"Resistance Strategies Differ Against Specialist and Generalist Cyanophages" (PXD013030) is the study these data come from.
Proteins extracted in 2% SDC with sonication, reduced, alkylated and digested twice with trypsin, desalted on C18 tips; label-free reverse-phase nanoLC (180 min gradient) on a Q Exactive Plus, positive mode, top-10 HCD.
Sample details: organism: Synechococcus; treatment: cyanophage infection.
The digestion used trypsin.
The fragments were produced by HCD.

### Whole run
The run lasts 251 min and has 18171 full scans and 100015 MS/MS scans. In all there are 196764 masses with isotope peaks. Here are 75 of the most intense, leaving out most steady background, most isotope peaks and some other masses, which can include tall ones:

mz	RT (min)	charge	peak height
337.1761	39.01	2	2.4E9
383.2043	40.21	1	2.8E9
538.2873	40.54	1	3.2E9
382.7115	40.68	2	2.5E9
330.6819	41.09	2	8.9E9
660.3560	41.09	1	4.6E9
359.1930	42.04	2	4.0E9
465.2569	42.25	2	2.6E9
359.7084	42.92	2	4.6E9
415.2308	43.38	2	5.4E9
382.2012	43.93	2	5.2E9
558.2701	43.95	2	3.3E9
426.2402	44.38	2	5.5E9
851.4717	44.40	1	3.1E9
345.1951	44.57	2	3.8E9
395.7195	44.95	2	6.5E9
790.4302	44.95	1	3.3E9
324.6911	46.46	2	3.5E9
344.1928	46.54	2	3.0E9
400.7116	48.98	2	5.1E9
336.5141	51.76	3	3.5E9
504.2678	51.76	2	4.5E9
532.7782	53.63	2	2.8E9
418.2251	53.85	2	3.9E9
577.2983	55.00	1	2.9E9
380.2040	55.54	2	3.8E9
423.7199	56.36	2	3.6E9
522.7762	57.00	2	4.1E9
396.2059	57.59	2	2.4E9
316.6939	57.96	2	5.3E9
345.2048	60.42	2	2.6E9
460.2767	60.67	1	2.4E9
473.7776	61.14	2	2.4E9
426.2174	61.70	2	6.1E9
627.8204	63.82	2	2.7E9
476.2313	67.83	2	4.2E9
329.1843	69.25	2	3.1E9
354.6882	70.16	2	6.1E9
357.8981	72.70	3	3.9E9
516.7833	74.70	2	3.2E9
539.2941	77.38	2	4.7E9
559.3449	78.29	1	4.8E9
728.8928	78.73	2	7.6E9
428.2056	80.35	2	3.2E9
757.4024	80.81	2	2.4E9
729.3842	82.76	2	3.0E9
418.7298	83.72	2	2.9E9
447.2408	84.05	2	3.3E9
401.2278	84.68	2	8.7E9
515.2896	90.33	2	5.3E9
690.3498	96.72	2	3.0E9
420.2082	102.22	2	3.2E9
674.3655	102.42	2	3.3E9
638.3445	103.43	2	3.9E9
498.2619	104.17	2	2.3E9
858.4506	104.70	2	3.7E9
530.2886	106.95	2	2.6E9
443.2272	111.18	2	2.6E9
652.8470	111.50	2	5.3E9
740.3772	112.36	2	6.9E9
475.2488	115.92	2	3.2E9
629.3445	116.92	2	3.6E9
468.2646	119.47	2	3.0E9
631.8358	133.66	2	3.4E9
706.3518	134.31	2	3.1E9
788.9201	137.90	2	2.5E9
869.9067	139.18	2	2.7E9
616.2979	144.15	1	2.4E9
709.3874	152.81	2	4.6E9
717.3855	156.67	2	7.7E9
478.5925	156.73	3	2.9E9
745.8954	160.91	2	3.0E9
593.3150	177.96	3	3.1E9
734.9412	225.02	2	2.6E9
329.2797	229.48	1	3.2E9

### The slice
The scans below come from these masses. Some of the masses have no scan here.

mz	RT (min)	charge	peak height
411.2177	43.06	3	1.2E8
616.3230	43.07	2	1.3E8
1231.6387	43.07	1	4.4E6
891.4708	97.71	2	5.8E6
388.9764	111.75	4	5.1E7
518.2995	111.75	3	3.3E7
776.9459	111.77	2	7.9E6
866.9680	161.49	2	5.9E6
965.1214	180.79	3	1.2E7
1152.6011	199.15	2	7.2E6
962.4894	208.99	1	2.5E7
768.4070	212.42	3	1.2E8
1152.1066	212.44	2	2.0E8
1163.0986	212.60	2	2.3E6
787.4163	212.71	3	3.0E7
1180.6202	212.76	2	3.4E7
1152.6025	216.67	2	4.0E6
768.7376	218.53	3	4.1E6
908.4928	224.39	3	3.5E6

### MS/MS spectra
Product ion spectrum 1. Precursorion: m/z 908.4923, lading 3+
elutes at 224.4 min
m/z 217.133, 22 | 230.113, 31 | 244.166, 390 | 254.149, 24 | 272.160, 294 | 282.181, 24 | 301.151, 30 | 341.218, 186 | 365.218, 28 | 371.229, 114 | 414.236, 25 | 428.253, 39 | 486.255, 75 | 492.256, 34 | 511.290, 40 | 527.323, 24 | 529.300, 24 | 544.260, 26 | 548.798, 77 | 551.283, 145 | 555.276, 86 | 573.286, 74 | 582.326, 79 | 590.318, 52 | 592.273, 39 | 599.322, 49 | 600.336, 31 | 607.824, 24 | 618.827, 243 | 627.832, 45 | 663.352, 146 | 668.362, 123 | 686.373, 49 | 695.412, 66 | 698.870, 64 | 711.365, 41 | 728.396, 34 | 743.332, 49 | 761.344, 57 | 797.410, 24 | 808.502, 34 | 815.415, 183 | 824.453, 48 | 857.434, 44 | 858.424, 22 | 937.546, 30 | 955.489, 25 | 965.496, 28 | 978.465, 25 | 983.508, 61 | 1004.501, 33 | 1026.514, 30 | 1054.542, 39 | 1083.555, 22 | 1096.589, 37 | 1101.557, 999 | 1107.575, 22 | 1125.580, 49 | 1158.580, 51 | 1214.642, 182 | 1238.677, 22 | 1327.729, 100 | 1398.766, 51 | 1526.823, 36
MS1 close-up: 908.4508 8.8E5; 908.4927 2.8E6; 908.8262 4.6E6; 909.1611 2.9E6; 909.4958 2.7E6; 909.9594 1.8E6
Peptide call: (cam)-TIVDSIEPALTGAALIPFEQATSPPK
Confidence in the match: 70%
Peak annotations: 244.166 is y2, 341.218 is y3, 428.253 is y4, 529.300 is y5, 600.336 is y6, 728.396 is y7, 857.434 is y8, 1004.501 is y9, 1101.557 is y10, 551.283 is y10^2+, 1214.642 is y11, 607.824 is y11^2+, 1327.729 is y12, 1398.766 is y13, 1526.823 is y15, 272.160 is b2, 371.229 is b3, 486.255 is b4, 573.286 is b5, 686.373 is b6, 815.415 is b7, 983.508 is b9, 1096.589 is b10, 511.290 is y5-H2O, 582.326 is y6-H2O, 711.365 is y7-NH3, 1083.555 is y10-H2O, 254.149 is b2-H2O, 555.276 is b5-H2O, 668.362 is b6-H2O, 797.410 is b7-H2O, 965.496 is b9-H2O, 230.113 is internal TGA, 282.181 is internal PAL, 301.151 is internal QAT

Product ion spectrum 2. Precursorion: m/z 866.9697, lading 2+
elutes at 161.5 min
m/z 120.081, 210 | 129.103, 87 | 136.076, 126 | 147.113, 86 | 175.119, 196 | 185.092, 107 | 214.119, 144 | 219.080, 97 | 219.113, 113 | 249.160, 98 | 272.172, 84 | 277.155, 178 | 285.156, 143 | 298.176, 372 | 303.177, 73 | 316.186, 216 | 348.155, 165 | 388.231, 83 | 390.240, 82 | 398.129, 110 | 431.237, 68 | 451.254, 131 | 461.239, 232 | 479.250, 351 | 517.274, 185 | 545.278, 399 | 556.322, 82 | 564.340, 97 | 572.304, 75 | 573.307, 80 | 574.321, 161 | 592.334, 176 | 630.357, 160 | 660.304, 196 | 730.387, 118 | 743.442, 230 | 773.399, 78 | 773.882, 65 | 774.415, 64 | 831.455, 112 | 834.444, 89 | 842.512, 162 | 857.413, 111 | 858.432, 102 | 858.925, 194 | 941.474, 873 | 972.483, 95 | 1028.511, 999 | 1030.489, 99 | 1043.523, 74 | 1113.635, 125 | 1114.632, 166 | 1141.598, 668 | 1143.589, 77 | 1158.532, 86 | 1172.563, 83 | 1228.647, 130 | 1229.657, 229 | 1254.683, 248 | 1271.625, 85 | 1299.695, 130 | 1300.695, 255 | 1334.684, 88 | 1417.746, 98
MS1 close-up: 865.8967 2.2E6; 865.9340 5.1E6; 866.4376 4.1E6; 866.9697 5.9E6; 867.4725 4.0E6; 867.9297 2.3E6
Peptide call: TTLYIISPALN(deam)GGQQR
Confidence in the match: 99%
Peak annotations: 175.119 is y1, 303.177 is y2, 431.237 is y3, 545.278 is y5, 660.304 is y6, 941.474 is y9, 1028.511 is y10, 1141.598 is y11, 1254.683 is y12, 1417.746 is y13, 316.186 is b3, 479.250 is b4, 592.334 is b5, 185.092 is b2-H2O, 298.176 is b3-H2O, 461.239 is b4-H2O, 574.321 is b5-H2O, 1228.647 is b12-NH3, 451.254 is a4, 564.340 is a5, 249.160 is internal LY-CO, 277.155 is internal LY, 390.240 is internal LYI, 136.076 is imm(Y)

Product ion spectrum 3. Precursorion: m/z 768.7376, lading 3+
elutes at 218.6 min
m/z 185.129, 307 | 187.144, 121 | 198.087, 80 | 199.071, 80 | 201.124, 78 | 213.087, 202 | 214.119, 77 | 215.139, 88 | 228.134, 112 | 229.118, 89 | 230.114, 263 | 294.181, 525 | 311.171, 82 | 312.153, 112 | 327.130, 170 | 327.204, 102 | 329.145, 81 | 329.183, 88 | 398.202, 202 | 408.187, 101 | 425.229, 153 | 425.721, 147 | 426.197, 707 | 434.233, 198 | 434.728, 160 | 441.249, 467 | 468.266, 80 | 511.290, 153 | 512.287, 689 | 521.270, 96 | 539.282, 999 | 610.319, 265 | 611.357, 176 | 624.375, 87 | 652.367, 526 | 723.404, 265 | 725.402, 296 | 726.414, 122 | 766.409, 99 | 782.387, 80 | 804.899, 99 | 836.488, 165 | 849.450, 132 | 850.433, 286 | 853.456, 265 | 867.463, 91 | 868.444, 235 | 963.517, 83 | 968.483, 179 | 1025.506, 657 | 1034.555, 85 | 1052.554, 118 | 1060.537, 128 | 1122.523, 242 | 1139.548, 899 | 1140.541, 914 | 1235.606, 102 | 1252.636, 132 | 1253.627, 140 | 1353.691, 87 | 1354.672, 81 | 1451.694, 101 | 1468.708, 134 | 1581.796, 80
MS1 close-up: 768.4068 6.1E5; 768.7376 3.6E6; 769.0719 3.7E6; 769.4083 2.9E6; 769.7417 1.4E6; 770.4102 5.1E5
Peptide call: ALPDGGVIIN(deam)TLNGDQNVAFFK
Confidence in the match: 75%
Alternative assignments: ALPDGGVIINTLN(deam)GDQNVAFFK (confidence 15%)
The peaks do not settle the modification site.
Peak annotations for the leading candidate: 294.181 is y2, 441.249 is y3, 512.287 is y4, 611.357 is y5, 725.402 is y6, 853.456 is y7, 968.483 is y8, 1025.506 is y9, 1139.548 is y10, 1252.636 is y11, 1353.691 is y12, 1468.708 is y13, 1581.796 is y14, 1060.537 is y20^2+, 185.129 is b2, 610.319 is b7, 723.404 is b8, 836.488 is b9, 1052.554 is b11, 1122.523 is y10-NH3, 1235.606 is y11-NH3, 1451.694 is y13-NH3, 782.387 is y14-H2O^2+, 1034.555 is b11-H2O, 187.144 is internal TL-CO, 201.124 is internal IN(deam)-CO, 213.087 is internal PD, 214.119 is internal NV, 215.139 is internal TL, 228.134 is internal LN, 229.118 is internal IN(deam), 311.171 is internal TLN-H2O, 327.130 is internal PDGG, 327.204 is internal GGVI, 329.145 is internal DGGV, 329.183 is internal TLN, 426.197 is internal PDGGV, 539.282 is internal PDGGVI

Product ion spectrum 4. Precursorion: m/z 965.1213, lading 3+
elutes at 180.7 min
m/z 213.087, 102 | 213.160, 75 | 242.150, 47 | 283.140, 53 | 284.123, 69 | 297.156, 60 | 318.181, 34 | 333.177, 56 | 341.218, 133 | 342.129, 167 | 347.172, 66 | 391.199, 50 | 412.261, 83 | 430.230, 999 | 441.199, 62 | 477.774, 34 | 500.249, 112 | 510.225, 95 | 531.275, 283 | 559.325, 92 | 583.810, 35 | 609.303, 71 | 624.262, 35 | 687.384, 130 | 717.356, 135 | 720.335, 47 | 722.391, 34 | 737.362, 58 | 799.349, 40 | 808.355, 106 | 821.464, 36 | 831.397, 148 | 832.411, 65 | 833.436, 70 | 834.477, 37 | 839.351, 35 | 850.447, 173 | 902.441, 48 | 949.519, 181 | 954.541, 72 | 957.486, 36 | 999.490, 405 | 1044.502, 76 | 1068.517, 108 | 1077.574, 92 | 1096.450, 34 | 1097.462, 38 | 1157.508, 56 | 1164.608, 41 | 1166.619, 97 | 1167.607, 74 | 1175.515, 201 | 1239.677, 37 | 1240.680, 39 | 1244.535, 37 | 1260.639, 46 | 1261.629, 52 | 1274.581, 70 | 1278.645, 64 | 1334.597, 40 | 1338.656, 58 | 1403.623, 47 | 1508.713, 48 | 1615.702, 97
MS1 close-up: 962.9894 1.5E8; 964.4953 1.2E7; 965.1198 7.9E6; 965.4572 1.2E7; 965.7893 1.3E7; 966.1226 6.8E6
Peptide call: VLQAFQYVQSNPDEVC(cam)P(ox)ANWTPGEK
Confidence in the match: 65%
Peak annotations: 333.177 is y3, 430.230 is y4, 531.275 is y5, 717.356 is y6, 831.397 is y7, 902.441 is y8, 1175.515 is y10, 1274.581 is y11, 1403.623 is y12, 1615.702 is y14, 808.355 is y14^2+, 213.160 is b2, 341.218 is b3, 412.261 is b4, 559.325 is b5, 687.384 is b6, 850.447 is b7, 949.519 is b8, 1077.574 is b9, 1164.608 is b10, 1278.645 is b11, 1157.508 is y10-H2O, 799.349 is y14-H2O^2+, 1260.639 is b11-H2O, 1261.629 is b11-NH3, 213.087 is internal PD, 242.150 is internal LQ, 284.123 is internal PGE, 342.129 is internal PDE, 347.172 is internal QAF, 391.199 is internal QYV, 441.199 is internal PDEV

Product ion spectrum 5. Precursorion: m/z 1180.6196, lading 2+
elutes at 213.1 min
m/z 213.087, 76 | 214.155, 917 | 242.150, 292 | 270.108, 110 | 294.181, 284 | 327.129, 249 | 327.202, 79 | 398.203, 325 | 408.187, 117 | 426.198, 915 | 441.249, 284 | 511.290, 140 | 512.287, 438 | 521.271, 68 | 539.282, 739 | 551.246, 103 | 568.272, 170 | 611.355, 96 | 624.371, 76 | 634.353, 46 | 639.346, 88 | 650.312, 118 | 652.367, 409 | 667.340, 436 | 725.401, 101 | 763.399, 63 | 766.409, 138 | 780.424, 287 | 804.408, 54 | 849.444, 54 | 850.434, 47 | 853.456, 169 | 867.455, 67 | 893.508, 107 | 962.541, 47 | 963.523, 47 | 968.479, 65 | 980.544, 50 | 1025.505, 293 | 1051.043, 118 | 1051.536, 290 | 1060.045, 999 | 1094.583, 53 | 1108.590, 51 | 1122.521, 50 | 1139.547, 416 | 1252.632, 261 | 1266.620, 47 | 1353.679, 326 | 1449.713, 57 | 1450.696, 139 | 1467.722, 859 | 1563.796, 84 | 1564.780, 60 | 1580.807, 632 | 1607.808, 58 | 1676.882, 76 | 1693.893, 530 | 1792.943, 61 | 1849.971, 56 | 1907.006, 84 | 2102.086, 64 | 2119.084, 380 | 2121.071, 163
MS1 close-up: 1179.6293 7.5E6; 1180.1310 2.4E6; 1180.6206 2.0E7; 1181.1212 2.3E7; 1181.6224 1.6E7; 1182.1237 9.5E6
Peptide call: (cam)-ALPDGGVIINTLNGDQNVAFFK
Confidence in the match: 35%
Peak annotations: 294.181 is y2, 441.249 is y3, 512.287 is y4, 611.355 is y5, 725.401 is y6, 853.456 is y7, 968.479 is y8, 1025.505 is y9, 1139.547 is y10, 1252.632 is y11, 1353.679 is y12, 1467.722 is y13, 1580.807 is y14, 1693.893 is y15, 1792.943 is y16, 1849.971 is y17, 1907.006 is y18, 2119.084 is y20, 1060.045 is y20^2+, 242.150 is b2, 568.272 is b6, 667.340 is b7, 780.424 is b8, 893.508 is b9, 1108.590 is b11, 1122.521 is y10-NH3, 1449.713 is y13-H2O, 1450.696 is y13-NH3, 1051.043 is y20-H2O^2+, 1051.536 is y20-NH3^2+, 214.155 is a2, 639.346 is a7, 213.087 is internal PD, 270.108 is internal PDG, 327.129 is internal PDGG, 327.202 is internal GGVI, 426.198 is internal PDGGV, 539.282 is internal PDGGVI

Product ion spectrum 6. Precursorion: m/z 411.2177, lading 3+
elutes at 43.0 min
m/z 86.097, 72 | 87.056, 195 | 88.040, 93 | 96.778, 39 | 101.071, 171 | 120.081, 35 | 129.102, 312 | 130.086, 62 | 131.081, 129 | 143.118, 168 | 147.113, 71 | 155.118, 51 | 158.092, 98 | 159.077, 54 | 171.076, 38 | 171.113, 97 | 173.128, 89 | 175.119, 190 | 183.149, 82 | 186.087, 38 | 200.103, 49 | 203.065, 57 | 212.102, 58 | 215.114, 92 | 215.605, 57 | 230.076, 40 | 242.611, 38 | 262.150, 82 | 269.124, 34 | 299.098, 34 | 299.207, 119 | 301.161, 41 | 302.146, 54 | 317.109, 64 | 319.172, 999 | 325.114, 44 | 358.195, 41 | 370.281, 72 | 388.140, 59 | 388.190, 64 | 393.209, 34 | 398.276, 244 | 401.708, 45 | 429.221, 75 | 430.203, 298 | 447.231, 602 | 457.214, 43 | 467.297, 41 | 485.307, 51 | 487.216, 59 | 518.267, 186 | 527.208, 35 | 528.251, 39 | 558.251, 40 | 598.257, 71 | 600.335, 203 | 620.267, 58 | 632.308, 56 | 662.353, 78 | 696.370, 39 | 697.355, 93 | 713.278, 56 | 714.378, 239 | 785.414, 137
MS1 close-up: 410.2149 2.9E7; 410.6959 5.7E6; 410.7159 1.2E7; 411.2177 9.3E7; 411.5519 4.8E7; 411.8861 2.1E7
Peptide call: KVAVSDNAQGSR
Confidence in the match: 99%
Peak annotations: 175.119 is y1, 262.150 is y2, 319.172 is y3, 447.231 is y4, 518.267 is y5, 632.308 is y6, 299.207 is b3, 398.276 is b4, 485.307 is b5, 600.335 is b6, 714.378 is b7, 785.414 is b8, 393.209 is b8^2+, 158.092 is y1-NH3, 301.161 is y3-H2O, 302.146 is y3-NH3, 429.221 is y4-H2O, 430.203 is y4-NH3, 215.114 is y4-H2O^2+, 215.605 is y4-NH3^2+, 467.297 is b5-H2O, 696.370 is b7-H2O, 697.355 is b7-NH3, 370.281 is a4, 143.118 is internal VA-CO, 171.113 is internal VA, 186.087 is internal NA, 200.103 is internal AQ, 203.065 is internal SD, 230.076 is internal DN, 299.098 is internal SDN-H2O, 317.109 is internal SDN, 87.056 is imm(N), 88.040 is imm(D), 101.071 is imm(Q)

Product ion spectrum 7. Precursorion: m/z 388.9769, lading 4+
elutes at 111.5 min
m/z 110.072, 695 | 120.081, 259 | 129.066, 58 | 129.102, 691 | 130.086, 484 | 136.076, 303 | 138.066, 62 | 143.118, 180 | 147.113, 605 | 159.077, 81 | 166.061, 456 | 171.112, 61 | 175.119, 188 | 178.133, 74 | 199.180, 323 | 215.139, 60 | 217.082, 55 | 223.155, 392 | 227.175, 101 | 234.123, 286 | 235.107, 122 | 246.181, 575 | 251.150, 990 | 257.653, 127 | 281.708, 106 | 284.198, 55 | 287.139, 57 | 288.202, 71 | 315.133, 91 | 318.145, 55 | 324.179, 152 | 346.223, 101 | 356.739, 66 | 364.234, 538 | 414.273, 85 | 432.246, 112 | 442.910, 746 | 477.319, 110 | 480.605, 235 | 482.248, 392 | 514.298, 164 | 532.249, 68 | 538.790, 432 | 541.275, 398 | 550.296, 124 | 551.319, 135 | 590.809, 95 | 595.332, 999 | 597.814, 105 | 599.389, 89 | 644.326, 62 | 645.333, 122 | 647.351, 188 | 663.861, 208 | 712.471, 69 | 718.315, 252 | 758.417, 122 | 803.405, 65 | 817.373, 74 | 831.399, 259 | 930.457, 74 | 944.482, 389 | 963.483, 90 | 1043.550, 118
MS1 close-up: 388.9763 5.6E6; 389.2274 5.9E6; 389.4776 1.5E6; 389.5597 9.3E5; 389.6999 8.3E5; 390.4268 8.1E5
Peptide call: LIHLIYRPDGEVK
Confidence in the match: 99%
Peak annotations: 147.113 is y1, 246.181 is y2, 432.246 is y4, 644.326 is y6, 963.483 is y8, 482.248 is y8^2+, 538.790 is y9^2+, 595.332 is y10^2+, 663.861 is y11^2+, 442.910 is y11^3+, 480.605 is y12^3+, 227.175 is b2, 364.234 is b3, 477.319 is b4, 129.102 is y1-H2O, 130.086 is y1-NH3, 346.223 is b3-H2O, 199.180 is a2, 223.155 is internal IH-CO, 251.150 is internal IH, 532.249 is internal YRPD, 110.072 is imm(H), 136.076 is imm(Y)

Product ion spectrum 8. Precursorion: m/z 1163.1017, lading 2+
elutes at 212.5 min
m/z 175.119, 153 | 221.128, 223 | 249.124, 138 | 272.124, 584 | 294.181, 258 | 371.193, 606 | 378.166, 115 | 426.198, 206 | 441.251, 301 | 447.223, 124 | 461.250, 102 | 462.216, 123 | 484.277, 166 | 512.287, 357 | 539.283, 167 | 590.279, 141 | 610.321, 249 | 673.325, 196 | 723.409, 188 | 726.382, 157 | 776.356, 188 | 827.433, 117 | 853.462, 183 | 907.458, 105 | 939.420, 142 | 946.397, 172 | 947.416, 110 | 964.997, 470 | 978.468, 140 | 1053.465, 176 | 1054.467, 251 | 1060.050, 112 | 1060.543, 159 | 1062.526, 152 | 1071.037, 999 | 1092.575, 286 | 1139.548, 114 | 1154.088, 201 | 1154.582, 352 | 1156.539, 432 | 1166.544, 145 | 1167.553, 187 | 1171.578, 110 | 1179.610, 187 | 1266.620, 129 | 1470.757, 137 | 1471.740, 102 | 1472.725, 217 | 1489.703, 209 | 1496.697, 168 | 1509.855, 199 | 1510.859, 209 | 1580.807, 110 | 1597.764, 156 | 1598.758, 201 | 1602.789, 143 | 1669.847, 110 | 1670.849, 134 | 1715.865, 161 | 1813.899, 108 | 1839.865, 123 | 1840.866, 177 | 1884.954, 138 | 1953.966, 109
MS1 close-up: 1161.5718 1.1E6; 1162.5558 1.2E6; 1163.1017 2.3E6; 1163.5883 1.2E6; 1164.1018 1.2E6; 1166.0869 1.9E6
Peptide call: none found

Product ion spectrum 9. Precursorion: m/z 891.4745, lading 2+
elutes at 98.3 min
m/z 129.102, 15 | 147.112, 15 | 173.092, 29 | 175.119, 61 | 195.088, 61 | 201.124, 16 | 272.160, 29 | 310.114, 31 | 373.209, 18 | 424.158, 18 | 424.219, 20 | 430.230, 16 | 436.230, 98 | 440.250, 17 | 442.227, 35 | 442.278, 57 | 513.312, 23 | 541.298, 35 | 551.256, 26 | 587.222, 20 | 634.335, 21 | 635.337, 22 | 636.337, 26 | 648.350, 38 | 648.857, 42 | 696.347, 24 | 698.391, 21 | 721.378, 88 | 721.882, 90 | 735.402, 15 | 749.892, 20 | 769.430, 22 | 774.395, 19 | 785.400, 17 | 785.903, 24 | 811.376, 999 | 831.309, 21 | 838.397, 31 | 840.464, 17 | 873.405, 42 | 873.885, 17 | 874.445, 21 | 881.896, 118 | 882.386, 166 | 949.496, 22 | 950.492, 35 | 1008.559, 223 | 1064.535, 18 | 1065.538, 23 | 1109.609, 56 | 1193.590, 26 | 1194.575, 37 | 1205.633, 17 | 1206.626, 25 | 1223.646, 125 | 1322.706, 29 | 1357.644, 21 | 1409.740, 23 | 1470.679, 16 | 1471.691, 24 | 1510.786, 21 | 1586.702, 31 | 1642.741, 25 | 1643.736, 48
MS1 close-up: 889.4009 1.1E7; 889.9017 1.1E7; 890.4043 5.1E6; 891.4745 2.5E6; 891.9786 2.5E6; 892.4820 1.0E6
Peptide call: TAVTSVNTPAAANAAPVAR
Confidence in the match: 99%
Peak annotations: 175.119 is y1, 442.278 is y4, 513.312 is y5, 698.391 is y7, 769.430 is y8, 840.464 is y9, 1008.559 is y11, 1109.609 is y12, 1223.646 is y13, 1322.706 is y14, 1409.740 is y15, 1510.786 is y16, 173.092 is b2, 272.160 is b3, 373.209 is b4, 774.395 is b8, 1205.633 is y13-H2O, 1206.626 is y13-NH3, 442.227 is b5-H2O, 541.298 is b6-H2O

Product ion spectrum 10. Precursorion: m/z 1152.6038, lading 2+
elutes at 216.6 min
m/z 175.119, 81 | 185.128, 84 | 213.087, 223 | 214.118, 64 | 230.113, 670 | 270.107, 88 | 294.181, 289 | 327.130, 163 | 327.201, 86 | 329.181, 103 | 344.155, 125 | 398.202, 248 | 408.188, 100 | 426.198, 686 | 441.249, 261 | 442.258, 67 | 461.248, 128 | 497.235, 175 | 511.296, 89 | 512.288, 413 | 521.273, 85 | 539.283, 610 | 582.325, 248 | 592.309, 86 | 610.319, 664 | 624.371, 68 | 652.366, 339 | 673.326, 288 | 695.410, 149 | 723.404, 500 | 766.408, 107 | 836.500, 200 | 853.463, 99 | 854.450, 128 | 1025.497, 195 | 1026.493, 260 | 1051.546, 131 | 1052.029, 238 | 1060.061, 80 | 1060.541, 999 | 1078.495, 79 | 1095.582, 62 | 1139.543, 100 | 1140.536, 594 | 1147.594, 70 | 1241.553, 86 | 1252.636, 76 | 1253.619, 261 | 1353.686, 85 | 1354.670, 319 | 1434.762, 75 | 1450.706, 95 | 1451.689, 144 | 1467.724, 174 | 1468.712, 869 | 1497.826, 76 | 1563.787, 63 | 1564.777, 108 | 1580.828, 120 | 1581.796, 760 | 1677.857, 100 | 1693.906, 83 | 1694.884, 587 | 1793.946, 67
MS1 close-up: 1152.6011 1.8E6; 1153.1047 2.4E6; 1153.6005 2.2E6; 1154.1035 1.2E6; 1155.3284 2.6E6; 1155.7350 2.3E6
Peptide call: ALPDGGVIINTLN(deam)GDQNVAFFK
Confidence in the match: 50%
Alternative assignments: ALPDGGVIINTLNGDQN(deam)VAFFK (confidence 35%); ALPDGGVIINTLNGDQ(deam)NVAFFK (confidence 15%)
The peaks do not settle the modification site.
Peak annotations for the leading candidate: 294.181 is y2, 441.249 is y3, 512.288 is y4, 853.463 is y7, 1025.497 is y9, 1140.536 is y10, 1253.619 is y11, 1354.670 is y12, 1468.712 is y13, 1581.796 is y14, 1694.884 is y15, 1793.946 is y16, 1060.541 is y20^2+, 185.128 is b2, 610.319 is b7, 723.404 is b8, 836.500 is b9, 1450.706 is y13-H2O, 1451.689 is y13-NH3, 1563.787 is y14-H2O, 1564.777 is y14-NH3, 1677.857 is y15-NH3, 1051.546 is y20-H2O^2+, 1052.029 is y20-NH3^2+, 592.309 is b7-H2O, 582.325 is a7, 695.410 is a8, 213.087 is internal PD, 214.118 is internal NV, 270.107 is internal PDG, 327.130 is internal PDGG, 327.201 is internal GGVI, 329.181 is internal INT, 426.198 is internal PDGGV, 539.283 is internal PDGGVI

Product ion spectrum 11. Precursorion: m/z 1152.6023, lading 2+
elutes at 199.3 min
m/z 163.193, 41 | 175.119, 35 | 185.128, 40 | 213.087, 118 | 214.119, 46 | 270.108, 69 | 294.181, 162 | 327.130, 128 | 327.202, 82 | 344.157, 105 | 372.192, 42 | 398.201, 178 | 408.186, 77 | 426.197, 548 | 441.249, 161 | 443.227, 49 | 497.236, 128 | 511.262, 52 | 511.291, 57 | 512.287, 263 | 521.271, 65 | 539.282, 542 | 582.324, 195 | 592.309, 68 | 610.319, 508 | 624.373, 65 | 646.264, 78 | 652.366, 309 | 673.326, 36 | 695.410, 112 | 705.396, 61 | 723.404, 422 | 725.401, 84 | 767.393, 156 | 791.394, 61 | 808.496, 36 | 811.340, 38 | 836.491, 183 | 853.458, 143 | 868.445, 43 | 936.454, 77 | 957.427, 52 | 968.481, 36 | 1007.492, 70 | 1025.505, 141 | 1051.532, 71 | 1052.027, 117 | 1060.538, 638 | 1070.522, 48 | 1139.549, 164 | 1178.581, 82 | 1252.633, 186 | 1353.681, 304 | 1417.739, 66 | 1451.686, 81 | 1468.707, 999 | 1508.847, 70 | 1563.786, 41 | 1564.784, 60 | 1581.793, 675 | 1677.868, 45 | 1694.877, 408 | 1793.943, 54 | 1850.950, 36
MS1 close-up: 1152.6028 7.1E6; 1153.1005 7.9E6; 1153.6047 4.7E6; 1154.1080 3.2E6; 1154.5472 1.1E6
Peptide call: ALPDGGVIIN(deam)TLNGDQNVAFFK
Confidence in the match: 99%
Peak annotations: 294.181 is y2, 441.249 is y3, 512.287 is y4, 725.401 is y6, 853.458 is y7, 968.481 is y8, 1025.505 is y9, 1139.549 is y10, 1252.633 is y11, 1353.681 is y12, 1468.707 is y13, 1581.793 is y14, 791.394 is y14^2+, 1694.877 is y15, 1793.943 is y16, 1850.950 is y17, 1060.538 is y20^2+, 185.128 is b2, 610.319 is b7, 723.404 is b8, 836.491 is b9, 1007.492 is y9-H2O, 1451.686 is y13-NH3, 1563.786 is y14-H2O, 1051.532 is y20-H2O^2+, 1052.027 is y20-NH3^2+, 592.309 is b7-H2O, 705.396 is b8-H2O, 582.324 is a7, 695.410 is a8, 808.496 is a9, 213.087 is internal PD, 214.119 is internal NV, 270.108 is internal PDG, 327.130 is internal PDGG, 327.202 is internal GGVI, 426.197 is internal PDGGV, 539.282 is internal PDGGVI, 1564.784 is y14-H2O isotope

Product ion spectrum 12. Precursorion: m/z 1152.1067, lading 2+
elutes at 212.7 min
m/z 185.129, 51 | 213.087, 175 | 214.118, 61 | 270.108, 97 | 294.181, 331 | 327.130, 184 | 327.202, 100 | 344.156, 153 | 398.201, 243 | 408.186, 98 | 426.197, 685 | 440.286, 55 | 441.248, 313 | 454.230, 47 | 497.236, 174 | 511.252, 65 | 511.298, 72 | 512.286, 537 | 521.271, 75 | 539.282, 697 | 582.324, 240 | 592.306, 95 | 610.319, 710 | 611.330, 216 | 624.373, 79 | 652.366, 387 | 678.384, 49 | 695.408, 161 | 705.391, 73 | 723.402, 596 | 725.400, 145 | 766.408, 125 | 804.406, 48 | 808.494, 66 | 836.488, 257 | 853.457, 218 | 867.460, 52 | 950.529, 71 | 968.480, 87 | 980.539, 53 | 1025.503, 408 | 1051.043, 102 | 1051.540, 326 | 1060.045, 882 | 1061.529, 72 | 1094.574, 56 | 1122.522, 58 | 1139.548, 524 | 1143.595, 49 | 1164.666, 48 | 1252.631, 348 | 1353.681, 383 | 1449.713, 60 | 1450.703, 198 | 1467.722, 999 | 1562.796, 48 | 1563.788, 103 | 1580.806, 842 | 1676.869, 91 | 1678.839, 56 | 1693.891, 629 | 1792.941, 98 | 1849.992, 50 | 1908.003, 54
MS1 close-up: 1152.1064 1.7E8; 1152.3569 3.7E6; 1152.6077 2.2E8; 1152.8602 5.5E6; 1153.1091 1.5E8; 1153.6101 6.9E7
Against scan 11, this peptide measures about 0.99 Da lighter. Shared peaks include scan 11's y4, y6, y7, y8, y9, y10, y11 and y12. Moved by the same mass, divided by the ion's charge: that scan's y13 to 1467.722, y14 to 1580.806, y15 to 1693.891, y17 to 1849.992, y20^2+ to 1060.045.
Peptide call: ALPDGGVIINTLNGDQNVAFFK
Confidence in the match: 99%
Peak annotations: 294.181 is y2, 441.248 is y3, 512.286 is y4, 725.400 is y6, 853.457 is y7, 968.480 is y8, 1025.503 is y9, 1139.548 is y10, 1252.631 is y11, 1353.681 is y12, 1467.722 is y13, 1580.806 is y14, 1693.891 is y15, 1849.992 is y17, 1060.045 is y20^2+, 185.129 is b2, 454.230 is b5, 511.252 is b6, 610.319 is b7, 723.402 is b8, 836.488 is b9, 950.529 is b10, 1164.666 is b12, 1122.522 is y10-NH3, 1449.713 is y13-H2O, 1450.703 is y13-NH3, 1562.796 is y14-H2O, 1563.788 is y14-NH3, 1676.869 is y15-NH3, 1051.043 is y20-H2O^2+, 1051.540 is y20-NH3^2+, 592.306 is b7-H2O, 705.391 is b8-H2O, 582.324 is a7, 695.408 is a8, 808.494 is a9, 1143.595 is precursor-NH3^2+, 213.087 is internal PD, 214.118 is internal NV, 270.108 is internal PDG, 327.130 is internal PDGG, 327.202 is internal GGVI, 426.197 is internal PDGGV, 440.286 is internal VIIN, 539.282 is internal PDGGVI

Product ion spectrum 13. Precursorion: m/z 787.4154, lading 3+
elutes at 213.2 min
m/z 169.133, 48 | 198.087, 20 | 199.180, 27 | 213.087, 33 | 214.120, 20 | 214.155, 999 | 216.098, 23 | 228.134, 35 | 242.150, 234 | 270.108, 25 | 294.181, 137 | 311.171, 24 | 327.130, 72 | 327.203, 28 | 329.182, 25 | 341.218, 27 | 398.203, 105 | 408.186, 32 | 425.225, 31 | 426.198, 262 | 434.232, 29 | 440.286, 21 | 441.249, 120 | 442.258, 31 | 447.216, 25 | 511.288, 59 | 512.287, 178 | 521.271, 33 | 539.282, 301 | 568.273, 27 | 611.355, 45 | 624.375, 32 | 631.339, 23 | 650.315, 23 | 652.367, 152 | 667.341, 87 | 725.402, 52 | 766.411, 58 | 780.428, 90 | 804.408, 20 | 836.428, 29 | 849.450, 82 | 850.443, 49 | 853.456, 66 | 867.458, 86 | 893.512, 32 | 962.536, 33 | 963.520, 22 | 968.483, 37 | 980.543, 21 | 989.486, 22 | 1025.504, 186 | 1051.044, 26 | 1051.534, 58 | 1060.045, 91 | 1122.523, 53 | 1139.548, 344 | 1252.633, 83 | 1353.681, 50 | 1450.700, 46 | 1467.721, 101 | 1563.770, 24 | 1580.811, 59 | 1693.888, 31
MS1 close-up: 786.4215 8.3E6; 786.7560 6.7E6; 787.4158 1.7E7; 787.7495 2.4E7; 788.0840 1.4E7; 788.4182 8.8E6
Relative to scan 12, the neutral mass is about 57.03 Da heavier. Shared peaks include scan 12's y9, y10, y11, y12, y13, y14, y15 and y20^2+. Shifted by that mass: scan 12's b2 to 242.150, b6 to 568.273, b7 to 667.341, b8 to 780.428, b9 to 893.512.
Peptide call: (cam)-ALPDGGVIINTLNGDQNVAFFK
Confidence in the match: 65%
Peak annotations: 294.181 is y2, 441.249 is y3, 512.287 is y4, 611.355 is y5, 725.402 is y6, 853.456 is y7, 968.483 is y8, 1025.504 is y9, 1139.548 is y10, 1252.633 is y11, 1353.681 is y12, 1467.721 is y13, 1580.811 is y14, 1693.888 is y15, 1060.045 is y20^2+, 242.150 is b2, 568.273 is b6, 667.341 is b7, 780.428 is b8, 893.512 is b9, 836.428 is y7-NH3, 1122.523 is y10-NH3, 1450.700 is y13-NH3, 1563.770 is y14-NH3, 1051.044 is y20-H2O^2+, 1051.534 is y20-NH3^2+, 214.155 is a2, 198.087 is internal NT-H2O, 213.087 is internal PD, 214.120 is internal NV, 216.098 is internal NT, 228.134 is internal IN, 270.108 is internal PDG, 311.171 is internal INT-H2O, 327.130 is internal PDGG, 327.203 is internal GGVI, 329.182 is internal INT, 341.218 is internal IIN, 426.198 is internal PDGGV, 440.286 is internal VIIN, 539.282 is internal PDGGVI

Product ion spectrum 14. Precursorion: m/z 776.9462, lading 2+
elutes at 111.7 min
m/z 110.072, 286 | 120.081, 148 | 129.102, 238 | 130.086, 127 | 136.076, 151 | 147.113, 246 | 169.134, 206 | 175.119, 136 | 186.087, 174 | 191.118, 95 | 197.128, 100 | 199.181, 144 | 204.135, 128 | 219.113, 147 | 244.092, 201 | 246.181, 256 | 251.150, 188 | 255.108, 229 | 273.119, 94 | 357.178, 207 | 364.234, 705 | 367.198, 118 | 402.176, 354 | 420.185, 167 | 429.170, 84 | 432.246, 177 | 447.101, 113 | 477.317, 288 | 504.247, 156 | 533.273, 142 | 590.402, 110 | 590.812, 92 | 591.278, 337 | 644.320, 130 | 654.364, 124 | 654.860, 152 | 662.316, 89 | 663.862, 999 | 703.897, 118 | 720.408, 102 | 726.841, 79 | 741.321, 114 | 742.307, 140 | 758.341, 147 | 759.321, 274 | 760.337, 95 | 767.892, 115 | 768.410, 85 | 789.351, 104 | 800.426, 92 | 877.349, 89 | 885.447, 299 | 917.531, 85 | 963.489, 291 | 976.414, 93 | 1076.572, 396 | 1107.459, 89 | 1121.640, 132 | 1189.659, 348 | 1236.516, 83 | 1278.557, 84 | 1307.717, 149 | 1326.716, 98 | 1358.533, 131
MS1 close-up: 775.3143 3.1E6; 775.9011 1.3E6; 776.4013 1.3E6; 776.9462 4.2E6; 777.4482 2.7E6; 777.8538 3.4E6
The same neutral mass as scan 7, at another charge and at about the same time. Recurring here: scan 7's b3, b4, y1, y2, y4, y6, y8 and y11^2+.
Peptide call: LIHLIYRPDGEVK
Confidence in the match: 99%
Peak annotations: 147.113 is y1, 246.181 is y2, 432.246 is y4, 644.320 is y6, 800.426 is y7, 963.489 is y8, 1076.572 is y9, 1189.659 is y10, 1326.716 is y11, 663.862 is y11^2+, 720.408 is y12^2+, 364.234 is b3, 477.317 is b4, 590.402 is b5, 1121.640 is b9, 1307.717 is b11, 654.364 is b11^2+, 703.897 is b12^2+, 129.102 is y1-H2O, 130.086 is y1-NH3, 654.860 is y11-H2O^2+, 199.181 is a2, 251.150 is internal IH, 110.072 is imm(H), 136.076 is imm(Y)

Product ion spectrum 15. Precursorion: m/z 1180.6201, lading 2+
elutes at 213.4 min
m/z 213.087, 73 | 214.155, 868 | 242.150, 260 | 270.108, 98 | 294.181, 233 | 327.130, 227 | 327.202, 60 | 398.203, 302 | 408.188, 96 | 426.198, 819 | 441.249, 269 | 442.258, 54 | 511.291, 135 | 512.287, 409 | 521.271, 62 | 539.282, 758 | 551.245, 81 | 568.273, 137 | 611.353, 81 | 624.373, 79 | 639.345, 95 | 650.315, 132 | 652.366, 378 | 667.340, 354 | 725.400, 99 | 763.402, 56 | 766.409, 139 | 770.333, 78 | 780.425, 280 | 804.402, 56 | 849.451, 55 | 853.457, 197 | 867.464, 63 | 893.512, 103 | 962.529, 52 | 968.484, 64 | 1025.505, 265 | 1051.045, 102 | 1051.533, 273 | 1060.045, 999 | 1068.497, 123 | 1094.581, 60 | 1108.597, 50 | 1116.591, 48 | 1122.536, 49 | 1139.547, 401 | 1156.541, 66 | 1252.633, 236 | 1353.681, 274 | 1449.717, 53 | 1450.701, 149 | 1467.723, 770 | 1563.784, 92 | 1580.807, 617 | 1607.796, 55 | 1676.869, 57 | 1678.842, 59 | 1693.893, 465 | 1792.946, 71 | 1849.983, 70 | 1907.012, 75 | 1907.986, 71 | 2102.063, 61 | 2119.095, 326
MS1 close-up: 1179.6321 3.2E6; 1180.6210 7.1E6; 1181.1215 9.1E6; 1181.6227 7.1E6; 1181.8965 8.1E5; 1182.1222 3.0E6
Peptide call: (cam)-ALPDGGVIINTLNGDQNVAFFK
Confidence in the match: 40%
Peak annotations: 294.181 is y2, 441.249 is y3, 512.287 is y4, 611.353 is y5, 725.400 is y6, 853.457 is y7, 968.484 is y8, 1025.505 is y9, 1139.547 is y10, 1252.633 is y11, 1353.681 is y12, 1467.723 is y13, 1580.807 is y14, 1693.893 is y15, 1792.946 is y16, 1849.983 is y17, 1907.012 is y18, 2119.095 is y20, 1060.045 is y20^2+, 1116.591 is y21^2+, 242.150 is b2, 568.273 is b6, 667.340 is b7, 780.425 is b8, 893.512 is b9, 1108.597 is b11, 1449.717 is y13-H2O, 1450.701 is y13-NH3, 1563.784 is y14-NH3, 1676.869 is y15-NH3, 2102.063 is y20-NH3, 1051.045 is y20-H2O^2+, 1051.533 is y20-NH3^2+, 214.155 is a2, 639.345 is a7, 213.087 is internal PD, 270.108 is internal PDG, 327.130 is internal PDGG, 327.202 is internal GGVI, 426.198 is internal PDGGV, 539.282 is internal PDGGVI

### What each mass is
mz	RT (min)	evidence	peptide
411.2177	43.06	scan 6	KVAVSDNAQGSR
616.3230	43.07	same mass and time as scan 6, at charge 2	KVAVSDNAQGSR
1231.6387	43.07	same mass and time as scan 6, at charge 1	KVAVSDNAQGSR
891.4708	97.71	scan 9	TAVTSVNTPAAANAAPVAR
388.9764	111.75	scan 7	LIHLIYRPDGEVK
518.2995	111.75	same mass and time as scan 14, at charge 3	LIHLIYRPDGEVK
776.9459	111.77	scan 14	LIHLIYRPDGEVK
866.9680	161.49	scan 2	TTLYIISPALN(deam)GGQQR
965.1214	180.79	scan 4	VLQAFQYVQSNPDEVC(cam)P(ox)ANWTPGEK (uncertain)
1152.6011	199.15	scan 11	ALPDGGVIIN(deam)TLNGDQNVAFFK
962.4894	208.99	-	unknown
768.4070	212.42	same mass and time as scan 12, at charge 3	ALPDGGVIINTLNGDQNVAFFK
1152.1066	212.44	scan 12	ALPDGGVIINTLNGDQNVAFFK
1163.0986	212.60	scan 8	unknown
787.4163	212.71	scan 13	(cam)-ALPDGGVIINTLNGDQNVAFFK (uncertain)
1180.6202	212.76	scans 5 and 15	(cam)-ALPDGGVIINTLNGDQNVAFFK (only a guess)
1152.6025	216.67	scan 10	ALPDGGVIINTLN(deam)GDQNVAFFK (site uncertain)
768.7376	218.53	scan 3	ALPDGGVIIN(deam)TLNGDQNVAFFK (site uncertain)
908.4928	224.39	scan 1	(cam)-TIVDSIEPALTGAALIPFEQATSPPK (uncertain)